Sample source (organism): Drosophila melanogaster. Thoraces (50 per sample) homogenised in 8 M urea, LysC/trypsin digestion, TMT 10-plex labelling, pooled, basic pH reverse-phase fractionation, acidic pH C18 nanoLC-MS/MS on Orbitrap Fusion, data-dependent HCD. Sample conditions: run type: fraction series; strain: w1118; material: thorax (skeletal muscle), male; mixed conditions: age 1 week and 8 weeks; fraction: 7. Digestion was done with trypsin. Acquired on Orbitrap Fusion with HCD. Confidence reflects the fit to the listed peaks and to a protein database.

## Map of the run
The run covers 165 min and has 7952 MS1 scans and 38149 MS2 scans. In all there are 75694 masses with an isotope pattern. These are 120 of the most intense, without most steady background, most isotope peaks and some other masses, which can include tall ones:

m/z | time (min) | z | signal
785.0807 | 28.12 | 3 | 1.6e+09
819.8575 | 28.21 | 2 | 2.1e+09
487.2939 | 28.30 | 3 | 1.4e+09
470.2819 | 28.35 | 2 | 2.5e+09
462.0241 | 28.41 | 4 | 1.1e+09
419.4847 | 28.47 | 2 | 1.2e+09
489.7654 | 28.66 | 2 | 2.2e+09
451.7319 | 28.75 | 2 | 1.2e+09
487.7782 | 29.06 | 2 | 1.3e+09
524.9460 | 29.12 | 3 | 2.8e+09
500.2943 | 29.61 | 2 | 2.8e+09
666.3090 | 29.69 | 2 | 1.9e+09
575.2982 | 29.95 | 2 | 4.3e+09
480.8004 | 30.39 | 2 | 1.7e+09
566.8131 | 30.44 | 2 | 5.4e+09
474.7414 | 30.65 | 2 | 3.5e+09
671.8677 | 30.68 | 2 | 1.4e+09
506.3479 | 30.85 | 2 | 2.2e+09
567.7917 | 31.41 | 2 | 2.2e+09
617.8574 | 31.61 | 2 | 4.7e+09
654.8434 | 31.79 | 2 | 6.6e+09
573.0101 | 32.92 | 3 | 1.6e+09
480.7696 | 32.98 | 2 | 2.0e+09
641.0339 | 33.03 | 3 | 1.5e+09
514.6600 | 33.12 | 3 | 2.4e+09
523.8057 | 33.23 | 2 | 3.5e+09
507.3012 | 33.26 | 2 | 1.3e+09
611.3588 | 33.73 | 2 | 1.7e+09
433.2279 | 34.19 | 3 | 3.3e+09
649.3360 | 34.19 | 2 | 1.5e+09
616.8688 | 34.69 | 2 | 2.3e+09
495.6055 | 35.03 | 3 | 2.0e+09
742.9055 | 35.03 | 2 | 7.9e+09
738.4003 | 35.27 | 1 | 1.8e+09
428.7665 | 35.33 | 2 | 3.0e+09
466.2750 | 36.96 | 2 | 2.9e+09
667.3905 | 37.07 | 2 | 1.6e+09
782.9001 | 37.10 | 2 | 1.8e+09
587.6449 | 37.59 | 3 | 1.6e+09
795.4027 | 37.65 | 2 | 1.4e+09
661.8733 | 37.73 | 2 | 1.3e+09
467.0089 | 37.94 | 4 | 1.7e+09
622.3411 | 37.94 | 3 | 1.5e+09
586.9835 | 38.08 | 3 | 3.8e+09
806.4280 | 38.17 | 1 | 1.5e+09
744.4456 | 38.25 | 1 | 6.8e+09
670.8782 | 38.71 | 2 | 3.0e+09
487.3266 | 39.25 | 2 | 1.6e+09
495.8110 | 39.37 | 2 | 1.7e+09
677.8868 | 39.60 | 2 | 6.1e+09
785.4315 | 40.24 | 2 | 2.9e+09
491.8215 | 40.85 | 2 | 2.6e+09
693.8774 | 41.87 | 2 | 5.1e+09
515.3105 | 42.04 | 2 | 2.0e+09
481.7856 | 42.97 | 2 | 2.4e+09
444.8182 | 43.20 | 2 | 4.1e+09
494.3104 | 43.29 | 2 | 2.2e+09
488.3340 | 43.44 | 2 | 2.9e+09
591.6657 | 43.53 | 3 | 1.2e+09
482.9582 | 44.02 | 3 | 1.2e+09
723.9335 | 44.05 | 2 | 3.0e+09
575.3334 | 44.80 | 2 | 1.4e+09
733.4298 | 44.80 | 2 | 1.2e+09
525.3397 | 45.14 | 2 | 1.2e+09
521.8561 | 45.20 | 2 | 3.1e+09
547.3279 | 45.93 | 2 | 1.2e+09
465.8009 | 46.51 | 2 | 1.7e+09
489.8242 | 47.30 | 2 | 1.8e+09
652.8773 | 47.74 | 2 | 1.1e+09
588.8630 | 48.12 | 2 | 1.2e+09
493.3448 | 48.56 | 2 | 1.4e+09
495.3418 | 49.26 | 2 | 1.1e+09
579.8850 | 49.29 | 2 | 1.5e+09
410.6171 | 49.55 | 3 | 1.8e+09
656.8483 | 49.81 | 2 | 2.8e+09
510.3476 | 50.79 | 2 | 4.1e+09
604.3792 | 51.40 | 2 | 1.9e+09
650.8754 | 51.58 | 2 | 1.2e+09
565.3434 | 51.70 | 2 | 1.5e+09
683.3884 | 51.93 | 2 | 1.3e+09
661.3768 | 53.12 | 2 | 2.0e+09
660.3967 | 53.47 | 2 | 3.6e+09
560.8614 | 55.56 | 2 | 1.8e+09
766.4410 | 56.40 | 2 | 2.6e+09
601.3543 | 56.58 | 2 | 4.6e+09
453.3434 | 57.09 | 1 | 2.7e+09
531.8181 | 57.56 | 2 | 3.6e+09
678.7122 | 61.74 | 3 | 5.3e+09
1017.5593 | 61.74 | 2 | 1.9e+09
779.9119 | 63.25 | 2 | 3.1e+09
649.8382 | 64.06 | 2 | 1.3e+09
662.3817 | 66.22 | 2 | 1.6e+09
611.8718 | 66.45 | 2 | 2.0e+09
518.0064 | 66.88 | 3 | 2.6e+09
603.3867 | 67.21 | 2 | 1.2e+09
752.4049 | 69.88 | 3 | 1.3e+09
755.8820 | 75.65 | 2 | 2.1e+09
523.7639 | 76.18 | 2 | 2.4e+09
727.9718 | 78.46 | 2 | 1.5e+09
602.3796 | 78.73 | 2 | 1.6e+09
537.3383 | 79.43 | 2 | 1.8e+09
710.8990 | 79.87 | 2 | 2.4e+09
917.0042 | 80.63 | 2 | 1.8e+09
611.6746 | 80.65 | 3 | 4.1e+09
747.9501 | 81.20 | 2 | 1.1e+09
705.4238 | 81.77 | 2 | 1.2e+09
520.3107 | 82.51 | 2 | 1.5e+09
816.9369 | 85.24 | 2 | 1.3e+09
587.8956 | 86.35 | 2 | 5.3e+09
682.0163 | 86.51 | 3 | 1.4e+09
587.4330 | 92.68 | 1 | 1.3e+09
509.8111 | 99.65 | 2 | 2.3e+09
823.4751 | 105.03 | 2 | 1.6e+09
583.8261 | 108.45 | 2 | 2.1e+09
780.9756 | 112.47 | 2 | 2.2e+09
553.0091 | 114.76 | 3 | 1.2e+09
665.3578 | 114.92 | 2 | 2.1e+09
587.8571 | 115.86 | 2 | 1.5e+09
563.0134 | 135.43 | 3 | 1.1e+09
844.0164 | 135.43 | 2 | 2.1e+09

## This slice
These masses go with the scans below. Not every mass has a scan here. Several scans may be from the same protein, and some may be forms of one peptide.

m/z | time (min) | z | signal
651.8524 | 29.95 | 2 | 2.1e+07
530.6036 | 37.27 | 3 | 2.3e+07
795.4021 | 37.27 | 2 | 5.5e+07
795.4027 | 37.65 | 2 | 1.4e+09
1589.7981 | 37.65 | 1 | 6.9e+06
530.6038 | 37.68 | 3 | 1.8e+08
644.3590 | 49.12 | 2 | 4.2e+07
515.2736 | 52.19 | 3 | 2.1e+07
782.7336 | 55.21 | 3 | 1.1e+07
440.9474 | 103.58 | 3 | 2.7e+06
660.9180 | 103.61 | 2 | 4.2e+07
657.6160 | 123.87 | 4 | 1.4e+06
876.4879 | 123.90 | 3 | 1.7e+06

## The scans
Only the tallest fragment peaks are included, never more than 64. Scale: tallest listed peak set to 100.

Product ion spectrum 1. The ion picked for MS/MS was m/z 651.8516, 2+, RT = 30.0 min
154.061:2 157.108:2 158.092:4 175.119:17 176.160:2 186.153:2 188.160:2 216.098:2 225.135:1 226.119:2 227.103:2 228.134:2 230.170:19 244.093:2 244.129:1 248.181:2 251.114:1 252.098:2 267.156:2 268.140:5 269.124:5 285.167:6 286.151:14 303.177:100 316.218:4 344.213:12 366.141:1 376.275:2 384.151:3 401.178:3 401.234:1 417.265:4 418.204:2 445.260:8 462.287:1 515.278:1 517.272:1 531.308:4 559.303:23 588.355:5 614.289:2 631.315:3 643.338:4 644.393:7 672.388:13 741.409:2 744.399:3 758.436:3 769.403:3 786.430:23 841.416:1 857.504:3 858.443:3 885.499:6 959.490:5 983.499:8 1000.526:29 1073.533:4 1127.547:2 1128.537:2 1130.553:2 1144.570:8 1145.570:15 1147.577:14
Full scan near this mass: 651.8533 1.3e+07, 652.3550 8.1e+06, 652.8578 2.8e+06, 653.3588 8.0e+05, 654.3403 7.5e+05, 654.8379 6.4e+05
Peak identities: y1 +R at 175.12 | y2 +Q at 303.18 | y3 +D at 418.20 | y4 +V at 517.27 | y5 +N at 631.32 | y6 +L at 744.40 | y7 +N at 858.44 | y8 +T at 959.49 | b1 +(+229.16)-N at 344.21 | b2 +T at 445.26 | b3 +N at 559.30 | b4 +L at 672.39 | b5 +N at 786.43 | b6 +V at 885.50 | b7 +D at 1000.53 | y1-H2O at 157.11 | y1-NH3 at 158.09 | y2-H2O at 285.17 | y2-NH3 at 286.15 | y3-NH3 at 401.18 | y5-NH3 at 614.29 | y7-NH3 at 841.42 | b5-NH3 at 769.40 | b7-NH3 at 983.50 | a1 at 316.22 | a2 at 417.27 | a3 at 531.31 | a4 at 644.39 | a5 at 758.44 | a6 at 857.50 | p-NH3^2 at 643.34 | TN internal at 216.10 | NL internal at 228.13 | DQ internal at 244.09 | whole tag at 230.17
Best candidate: (+229.16)-NTNLNVDQR
ID confidence: confident, 99%

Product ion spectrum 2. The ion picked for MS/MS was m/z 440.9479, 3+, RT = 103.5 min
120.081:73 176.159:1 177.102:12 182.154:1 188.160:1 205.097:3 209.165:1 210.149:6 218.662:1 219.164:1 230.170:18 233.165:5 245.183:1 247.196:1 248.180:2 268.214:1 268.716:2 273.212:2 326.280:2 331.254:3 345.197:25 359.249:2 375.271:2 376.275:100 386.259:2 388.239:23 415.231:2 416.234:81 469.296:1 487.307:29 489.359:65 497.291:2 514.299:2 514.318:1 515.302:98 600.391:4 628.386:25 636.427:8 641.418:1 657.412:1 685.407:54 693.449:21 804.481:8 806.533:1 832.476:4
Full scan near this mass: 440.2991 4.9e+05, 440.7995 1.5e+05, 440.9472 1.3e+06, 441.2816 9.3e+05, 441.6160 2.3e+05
Peak identities: y1 +K(+229.16) at 376.28 | y2 +L at 489.36 | y2^2 at 245.18 | y3 +F at 636.43 | y4 +G at 693.45 | y5 +L at 806.53 | b1 +(+229.16)-D at 345.20 | b2 +A at 416.23 | b3 +V at 515.30 | b4 +L at 628.39 | b5 +G at 685.41 | b6 +F at 832.48 | y1-NH3 at 359.25 | b3-H2O at 497.29 | a2 at 388.24 | a3 at 487.31 | a4 at 600.39 | a5 at 657.41 | a6 at 804.48 | GF-CO internal at 177.10 | GF internal at 205.10 | immonium F at 120.08 | whole tag at 230.17
Best candidate: (+229.16)-DAVLGFLK(+229.16)
ID confidence: confident, 99%

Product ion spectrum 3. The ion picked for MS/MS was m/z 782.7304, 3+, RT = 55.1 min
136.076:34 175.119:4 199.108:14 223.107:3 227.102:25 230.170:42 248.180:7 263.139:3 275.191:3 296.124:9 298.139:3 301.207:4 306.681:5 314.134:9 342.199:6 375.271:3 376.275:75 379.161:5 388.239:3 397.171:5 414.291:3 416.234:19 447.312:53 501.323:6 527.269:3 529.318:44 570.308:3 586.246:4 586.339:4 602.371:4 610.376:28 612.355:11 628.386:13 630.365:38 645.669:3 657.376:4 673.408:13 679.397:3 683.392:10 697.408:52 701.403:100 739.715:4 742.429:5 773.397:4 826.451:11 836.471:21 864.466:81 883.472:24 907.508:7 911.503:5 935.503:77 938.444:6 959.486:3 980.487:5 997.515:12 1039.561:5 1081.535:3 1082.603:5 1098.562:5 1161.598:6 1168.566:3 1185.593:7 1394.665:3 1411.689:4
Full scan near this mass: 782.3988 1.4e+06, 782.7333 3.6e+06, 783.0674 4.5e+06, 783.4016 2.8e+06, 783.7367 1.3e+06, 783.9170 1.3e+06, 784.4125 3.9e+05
Peak identities: y1 +K(+229.16) at 376.28 | y2 +A at 447.31 | y3 +Y at 610.38 | y4 +S at 697.41 | y5 +E at 826.45 | y6 +G at 883.47 | y7 +N at 997.52 | y8 +T at 1098.56 | y9 +S at 1185.59 | y11 +PE at 1411.69 | b2 +(+229.16)-GE at 416.23 | b3 +I at 529.32 | b4 +T at 630.37 | b5 +A at 701.40 | b6 +Y at 864.47 | b7 +A at 935.50 | b9 +PE at 1161.60 | y4-H2O at 679.40 | y7-NH3 at 980.49 | y8-NH3 at 1081.54 | y9-NH3 at 1168.57 | y11-NH3 at 1394.67 | b4-H2O at 612.36 | b5-H2O at 683.39 | a2 at 388.24 | a3 at 501.32 | a4 at 602.37 | a5 at 673.41 | a6 at 836.47 | a7 at 907.51 | PE-CO internal at 199.11 | PE internal at 227.10 | PES-H2O internal at 296.12 | APE internal at 298.14 | PES internal at 314.13 | PESTNG internal at 586.25 | immonium Y at 136.08 | whole tag at 230.17
Best candidate: (+229.16)-GEITAYAPESTNGESYAK(+229.16)
ID confidence: confident, 99%

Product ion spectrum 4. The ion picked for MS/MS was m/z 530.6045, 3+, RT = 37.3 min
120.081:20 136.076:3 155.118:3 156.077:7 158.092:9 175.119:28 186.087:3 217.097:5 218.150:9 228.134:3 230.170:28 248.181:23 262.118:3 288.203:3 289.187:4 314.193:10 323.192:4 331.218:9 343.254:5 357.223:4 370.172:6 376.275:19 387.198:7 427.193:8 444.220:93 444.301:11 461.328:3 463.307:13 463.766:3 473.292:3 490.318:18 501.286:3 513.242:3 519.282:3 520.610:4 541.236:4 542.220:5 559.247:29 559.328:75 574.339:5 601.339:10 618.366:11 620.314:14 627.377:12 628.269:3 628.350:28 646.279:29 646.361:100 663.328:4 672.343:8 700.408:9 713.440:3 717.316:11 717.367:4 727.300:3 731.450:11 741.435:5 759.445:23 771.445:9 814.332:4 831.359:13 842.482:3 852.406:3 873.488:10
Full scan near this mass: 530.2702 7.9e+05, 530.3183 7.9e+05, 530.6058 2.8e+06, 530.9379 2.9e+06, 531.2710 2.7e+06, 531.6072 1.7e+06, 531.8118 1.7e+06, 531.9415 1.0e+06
Peak identities: y1 +R at 175.12 | y3 +PD at 387.20 | y4 +G at 444.22 | y5 +D at 559.25 | y6 +S at 646.28 | y7 +A at 717.32 | y8 +N at 831.36 | b1 +(+229.16)-T at 331.22 | b2 +L at 444.30 | b3 +D at 559.33 | b4 +S at 646.36 | b5 +I at 759.45 | b6 +N at 873.49 | y1-NH3 at 158.09 | y3-NH3 at 370.17 | y4-NH3 at 427.19 | y5-H2O at 541.24 | y5-NH3 at 542.22 | y6-H2O at 628.27 | y8-NH3 at 814.33 | b4-H2O at 628.35 | b5-H2O at 741.44 | a4 at 618.37 | a5 at 731.45 | NA internal at 186.09 | IN internal at 228.13 | whole tag at 230.17
Best candidate: (+229.16)-TLDSINASDGPDR
ID confidence: confident, 99%

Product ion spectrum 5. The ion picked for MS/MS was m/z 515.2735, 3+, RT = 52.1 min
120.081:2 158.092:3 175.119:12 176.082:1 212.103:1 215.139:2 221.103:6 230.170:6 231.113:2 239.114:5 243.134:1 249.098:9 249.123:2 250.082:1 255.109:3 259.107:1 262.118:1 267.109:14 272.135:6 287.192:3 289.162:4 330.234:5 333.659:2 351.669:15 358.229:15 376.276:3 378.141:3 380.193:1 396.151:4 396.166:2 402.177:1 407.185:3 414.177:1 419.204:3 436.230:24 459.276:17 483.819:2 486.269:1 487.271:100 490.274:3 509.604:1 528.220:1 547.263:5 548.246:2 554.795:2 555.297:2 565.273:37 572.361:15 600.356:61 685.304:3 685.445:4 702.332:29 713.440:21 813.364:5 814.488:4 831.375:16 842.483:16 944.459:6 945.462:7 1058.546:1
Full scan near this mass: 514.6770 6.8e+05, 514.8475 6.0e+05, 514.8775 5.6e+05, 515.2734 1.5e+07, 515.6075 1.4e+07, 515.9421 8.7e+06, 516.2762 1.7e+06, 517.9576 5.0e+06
Peak identities: y1 +R at 175.12 | y2 +N at 289.16 | y3 +F at 436.23 | y4 +E at 565.27 | y5 +H at 702.33 | y5^2 at 351.67 | y6 +E at 831.38 | y7 +L at 944.46 | b1 +(+229.16)-G at 287.19 | b2 +A at 358.23 | b3 +E at 487.27 | b4 +I at 600.36 | b5 +L at 713.44 | b6 +E at 842.48 | b7^2 +H at 490.27 | b8^2 +E at 554.80 | y1-NH3 at 158.09 | y2-NH3 at 272.14 | y3-NH3 at 419.20 | y4-H2O at 547.26 | y4-NH3 at 548.25 | y5-NH3 at 685.30 | y6-H2O at 813.36 | y6-H2O^2 at 407.19 | a2 at 330.23 | a3 at 459.28 | a4 at 572.36 | a5 at 685.45 | a6 at 814.49 | EI-CO internal at 215.14 | EH-CO internal at 239.11 | EI internal at 243.13 | EH-H2O internal at 249.10 | FN internal at 262.12 | EH internal at 267.11 | EHE-H2O internal at 378.14 | LEH internal at 380.19 | EHE internal at 396.15 | HEF-H2O internal at 396.17 | HEF internal at 414.18 | HEFN internal at 528.22 | immonium F at 120.08 | whole tag at 230.17 | y7 isotope at 945.46
Best candidate: (+229.16)-GAEILEHEFNR
ID confidence: confident, 99%

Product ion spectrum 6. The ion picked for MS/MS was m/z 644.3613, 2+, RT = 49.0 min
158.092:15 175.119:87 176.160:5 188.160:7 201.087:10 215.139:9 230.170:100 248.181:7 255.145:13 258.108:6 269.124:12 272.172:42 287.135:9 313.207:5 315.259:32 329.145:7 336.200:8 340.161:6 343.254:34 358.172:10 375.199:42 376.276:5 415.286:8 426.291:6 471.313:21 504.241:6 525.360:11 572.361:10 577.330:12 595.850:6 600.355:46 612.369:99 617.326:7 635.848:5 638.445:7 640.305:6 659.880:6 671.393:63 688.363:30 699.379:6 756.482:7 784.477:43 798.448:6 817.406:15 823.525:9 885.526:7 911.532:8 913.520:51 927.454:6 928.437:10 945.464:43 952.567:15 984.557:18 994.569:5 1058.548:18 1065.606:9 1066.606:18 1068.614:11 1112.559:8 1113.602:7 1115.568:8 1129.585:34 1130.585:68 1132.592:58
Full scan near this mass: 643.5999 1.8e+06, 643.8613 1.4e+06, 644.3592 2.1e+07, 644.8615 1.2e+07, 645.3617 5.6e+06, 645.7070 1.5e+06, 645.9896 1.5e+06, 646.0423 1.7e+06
Peak identities: y1 +R at 175.12 | y3 +AE at 375.20 | y4 +E at 504.24 | y5 +L at 617.33 | y6 +A at 688.36 | y7 +E at 817.41 | y8 +Q at 945.46 | b1 +(+229.16)-I at 343.25 | b2 +Q at 471.31 | b3 +E at 600.36 | b4 +A at 671.39 | b5 +L at 784.48 | b6 +E at 913.52 | b7 +A at 984.56 | b8 +E at 1113.60 | y1-NH3 at 158.09 | y2-NH3 at 287.14 | y3-NH3 at 358.17 | y8-H2O at 927.45 | y8-NH3 at 928.44 | a1 at 315.26 | a3 at 572.36 | a5 at 756.48 | a6 at 885.53 | p-NH3^2 at 635.85 | EA internal at 201.09 | QE internal at 258.11 | QEA internal at 329.15 | whole tag at 230.17
Best candidate: (+229.16)-IQEALEAER
ID confidence: confident, 99%

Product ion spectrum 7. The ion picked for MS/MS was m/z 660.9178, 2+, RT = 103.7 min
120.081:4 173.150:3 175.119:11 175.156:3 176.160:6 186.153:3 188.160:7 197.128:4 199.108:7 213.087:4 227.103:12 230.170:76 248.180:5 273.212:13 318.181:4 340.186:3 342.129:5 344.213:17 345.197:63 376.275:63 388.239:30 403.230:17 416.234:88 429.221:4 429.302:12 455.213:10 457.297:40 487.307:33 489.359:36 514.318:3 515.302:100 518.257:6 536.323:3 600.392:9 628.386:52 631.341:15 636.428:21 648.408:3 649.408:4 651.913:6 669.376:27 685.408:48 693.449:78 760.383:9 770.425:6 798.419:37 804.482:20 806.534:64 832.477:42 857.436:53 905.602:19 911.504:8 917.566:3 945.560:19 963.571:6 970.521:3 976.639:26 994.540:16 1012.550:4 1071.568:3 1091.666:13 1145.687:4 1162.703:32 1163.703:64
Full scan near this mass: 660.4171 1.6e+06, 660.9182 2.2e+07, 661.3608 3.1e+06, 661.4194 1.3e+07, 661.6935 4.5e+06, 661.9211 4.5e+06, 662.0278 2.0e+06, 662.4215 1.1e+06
Same neutral mass as scan 2, in a different charge state and at about the same time. The peaks in common include that scan's b4, b5, b6, y1, y2, y3, y4 and y5.
Peak identities: y1 +K(+229.16) at 376.28 | y2 +L at 489.36 | y3 +F at 636.43 | y4 +G at 693.45 | y5 +L at 806.53 | y6 +V at 905.60 | y7 +A at 976.64 | b1 +(+229.16)-D at 345.20 | b2 +A at 416.23 | b3 +V at 515.30 | b4 +L at 628.39 | b5 +G at 685.41 | b6 +F at 832.48 | b7 +L at 945.56 | a2 at 388.24 | a3 at 487.31 | a4 at 600.39 | a6 at 804.48 | a7 at 917.57 | p-H2O^2 at 651.91 | LGF internal at 318.18 | immonium F at 120.08 | whole tag at 230.17
Best candidate: (+229.16)-DAVLGFLK(+229.16)
ID confidence: confident, 99%

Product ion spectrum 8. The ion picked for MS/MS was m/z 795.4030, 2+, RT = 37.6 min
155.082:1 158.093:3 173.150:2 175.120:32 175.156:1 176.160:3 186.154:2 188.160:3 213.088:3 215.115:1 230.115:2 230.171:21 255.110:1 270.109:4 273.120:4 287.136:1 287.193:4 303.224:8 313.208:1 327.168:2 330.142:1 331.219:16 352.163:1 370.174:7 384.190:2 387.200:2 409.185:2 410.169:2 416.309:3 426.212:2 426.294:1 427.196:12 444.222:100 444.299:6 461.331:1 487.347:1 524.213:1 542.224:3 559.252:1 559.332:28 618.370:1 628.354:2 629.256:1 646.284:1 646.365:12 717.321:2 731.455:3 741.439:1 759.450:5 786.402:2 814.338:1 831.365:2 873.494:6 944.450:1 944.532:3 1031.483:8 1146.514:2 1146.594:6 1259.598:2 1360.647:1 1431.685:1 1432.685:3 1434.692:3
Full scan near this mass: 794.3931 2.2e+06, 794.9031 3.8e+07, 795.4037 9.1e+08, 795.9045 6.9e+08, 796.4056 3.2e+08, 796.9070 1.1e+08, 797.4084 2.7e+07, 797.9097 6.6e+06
The same neutral mass as scan 4, at another charge and at about the same time. The peaks in common include that scan's b6, y1, y3, y4, y5, y6, y7 and y8.
Peak identities: y1 +R at 175.12 | y3 +PD at 387.20 | y4 +G at 444.22 | y5 +D at 559.25 | y6 +S at 646.28 | y7 +A at 717.32 | y8 +N at 831.37 | y9 +I at 944.45 | y10 +S at 1031.48 | y11 +D at 1146.51 | y12 +L at 1259.60 | b1 +(+229.16)-T at 331.22 | b3 +LD at 559.33 | b4 +S at 646.37 | b5 +I at 759.45 | b6 +N at 873.49 | b7 +A at 944.53 | b9 +SD at 1146.59 | y1-NH3 at 158.09 | y2-NH3 at 273.12 | y3-NH3 at 370.17 | y4-H2O at 426.21 | y4-NH3 at 427.20 | y5-NH3 at 542.22 | y6-NH3 at 629.26 | y8-NH3 at 814.34 | b2-H2O at 426.29 | b4-H2O at 628.35 | b5-H2O at 741.44 | a1 at 303.22 | a2 at 416.31 | a4 at 618.37 | a5 at 731.46 | p-H2O^2 at 786.40 | GP internal at 155.08 | PD internal at 213.09 | DGP internal at 270.11 | whole tag at 230.17
Best candidate: (+229.16)-TLDSINASDGPDR
ID confidence: confident, 99%

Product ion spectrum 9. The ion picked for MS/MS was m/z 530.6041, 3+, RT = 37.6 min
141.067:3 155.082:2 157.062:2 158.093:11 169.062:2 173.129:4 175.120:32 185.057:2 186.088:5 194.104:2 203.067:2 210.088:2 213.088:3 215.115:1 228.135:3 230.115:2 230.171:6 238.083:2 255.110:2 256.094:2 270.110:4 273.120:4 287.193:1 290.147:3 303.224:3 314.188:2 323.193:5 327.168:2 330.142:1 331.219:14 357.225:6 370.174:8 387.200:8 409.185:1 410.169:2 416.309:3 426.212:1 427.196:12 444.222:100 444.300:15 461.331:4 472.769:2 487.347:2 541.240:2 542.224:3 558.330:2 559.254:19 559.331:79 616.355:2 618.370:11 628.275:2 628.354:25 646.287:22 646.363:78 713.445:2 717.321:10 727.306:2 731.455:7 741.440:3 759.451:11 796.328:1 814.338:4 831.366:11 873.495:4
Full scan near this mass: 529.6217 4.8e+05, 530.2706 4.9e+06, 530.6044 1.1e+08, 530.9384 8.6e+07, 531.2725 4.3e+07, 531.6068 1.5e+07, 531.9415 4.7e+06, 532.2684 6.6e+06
Same neutral mass as scan 8, in a different charge state and at about the same time. Recurring here: scan 8's b6, y1, y3, y4, y5, y6, y7 and y8.
Peak identities: y1 +R at 175.12 | y2 +D at 290.15 | y3 +P at 387.20 | y3^2 at 194.10 | y4 +G at 444.22 | y5 +D at 559.25 | y6 +S at 646.29 | y7 +A at 717.32 | y8 +N at 831.37 | b1 +(+229.16)-T at 331.22 | b2 +L at 444.30 | b3 +D at 559.33 | b4 +S at 646.36 | b5 +I at 759.45 | b6 +N at 873.50 | y1-NH3 at 158.09 | y2-NH3 at 273.12 | y3-NH3 at 370.17 | y4-H2O at 426.21 | y4-NH3 at 427.20 | y5-H2O at 541.24 | y5-NH3 at 542.22 | y6-H2O at 628.28 | y8-NH3 at 814.34 | b4-H2O at 628.35 | b5-H2O at 741.44 | a1 at 303.22 | a2 at 416.31 | a4 at 618.37 | a5 at 731.46 | GP internal at 155.08 | DS-H2O internal at 185.06 | NA internal at 186.09 | DS internal at 203.07 | PD internal at 213.09 | IN internal at 228.14 | DGP internal at 270.11 | whole tag at 230.17
Best candidate: (+229.16)-TLDSINASDGPDR
ID confidence: confident, 99%

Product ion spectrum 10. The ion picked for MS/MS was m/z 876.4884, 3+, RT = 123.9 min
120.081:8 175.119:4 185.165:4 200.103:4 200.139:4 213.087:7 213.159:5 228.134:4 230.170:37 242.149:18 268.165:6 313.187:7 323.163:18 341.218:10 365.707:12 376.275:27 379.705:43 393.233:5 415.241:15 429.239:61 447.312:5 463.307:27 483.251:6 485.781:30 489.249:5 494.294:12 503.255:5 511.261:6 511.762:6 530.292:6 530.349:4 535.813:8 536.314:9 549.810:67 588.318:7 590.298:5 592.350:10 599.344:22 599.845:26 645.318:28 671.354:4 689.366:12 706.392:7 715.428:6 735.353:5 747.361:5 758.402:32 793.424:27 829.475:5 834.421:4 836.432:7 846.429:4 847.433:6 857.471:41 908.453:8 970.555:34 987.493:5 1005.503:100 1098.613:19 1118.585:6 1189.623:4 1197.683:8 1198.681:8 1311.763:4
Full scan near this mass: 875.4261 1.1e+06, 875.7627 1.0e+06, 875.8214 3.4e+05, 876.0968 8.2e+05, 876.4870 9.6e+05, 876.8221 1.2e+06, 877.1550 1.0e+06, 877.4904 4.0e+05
Peak identities: y1 +K(+229.16) at 376.28 | y2 +S at 463.31 | y3 +E at 592.35 | y4 +N at 706.39 | y5 +S at 793.42 | y6 +D at 908.45 | y7 +P at 1005.50 | y7^2 at 503.26 | y8 +I at 1118.59 | y9 +A at 1189.62 | b1 +(+229.16)-Y at 393.23 | b2 +H at 530.29 | b3 +D at 645.32 | b3^2 at 323.16 | b4 +L at 758.40 | b4^2 at 379.71 | b5 +V at 857.47 | b5^2 at 429.24 | b6 +L at 970.56 | b6^2 at 485.78 | b7 +Q at 1098.61 | b7^2 at 549.81 | b8 +V at 1197.68 | b8^2 at 599.34 | y4-NH3 at 689.37 | y7-H2O at 987.49 | a5 at 829.48 | LV-CO internal at 185.17 | QA internal at 200.10 | QV-CO internal at 200.14 | PD internal at 213.09 | LV internal at 213.16 | QV internal at 228.13 | LQ internal at 242.15 | LQA internal at 313.19 | VLQ internal at 341.22 | whole tag at 230.17 | b8^2 isotope at 599.85 | b8 isotope at 1198.68
Best candidate: (+229.16)-YHDLVLQVLQAIPDSNESK(+229.16)
ID confidence: confident, 99%

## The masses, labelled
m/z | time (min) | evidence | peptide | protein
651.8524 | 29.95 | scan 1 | (+229.16)-NTNLNVDQR | Ufl1
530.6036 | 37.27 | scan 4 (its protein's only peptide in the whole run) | (+229.16)-TLDSINASDGPDR | Mlp84B (rests on one peptide)
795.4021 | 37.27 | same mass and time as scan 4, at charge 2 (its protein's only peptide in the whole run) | (+229.16)-TLDSINASDGPDR | Mlp84B (rests on one peptide)
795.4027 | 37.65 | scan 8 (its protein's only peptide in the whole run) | (+229.16)-TLDSINASDGPDR | Mlp84B (rests on one peptide)
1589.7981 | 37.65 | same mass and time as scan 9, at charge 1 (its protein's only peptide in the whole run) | (+229.16)-TLDSINASDGPDR | Mlp84B (rests on one peptide)
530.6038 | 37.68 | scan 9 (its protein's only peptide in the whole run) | (+229.16)-TLDSINASDGPDR | Mlp84B (rests on one peptide)
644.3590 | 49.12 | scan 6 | (+229.16)-IQEALEAER | jar
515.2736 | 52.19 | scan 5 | (+229.16)-GAEILEHEFNR | jar
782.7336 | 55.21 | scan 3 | (+229.16)-GEITAYAPESTNGESYAK(+229.16) | Qsox1
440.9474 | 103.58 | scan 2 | (+229.16)-DAVLGFLK(+229.16) | Qsox1
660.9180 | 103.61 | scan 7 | (+229.16)-DAVLGFLK(+229.16) | Qsox1
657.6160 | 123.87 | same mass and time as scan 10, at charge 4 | (+229.16)-YHDLVLQVLQAIPDSNESK(+229.16) | Ufl1
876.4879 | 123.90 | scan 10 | (+229.16)-YHDLVLQVLQAIPDSNESK(+229.16) | Ufl1

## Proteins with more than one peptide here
- Scans 1 and 10: 2 peptides of E3 UFM1-protein ligase 1 homolog (Ufl1, Q9VI55). These scans cover residues 605-613 and 735-753 of its 782 residues.
- Scans 2, 3 and 7: 2 peptides of Sulfhydryl oxidase (Qsox1, Q7JQR3). These scans cover residues 259-276 and 550-557 of its 637 residues.
- Scans 5 and 6: 2 peptides of Myosin heavy chain 95F (jar, Q01989). These scans cover residues 928-936 and 1214-1224 of its 1253 residues.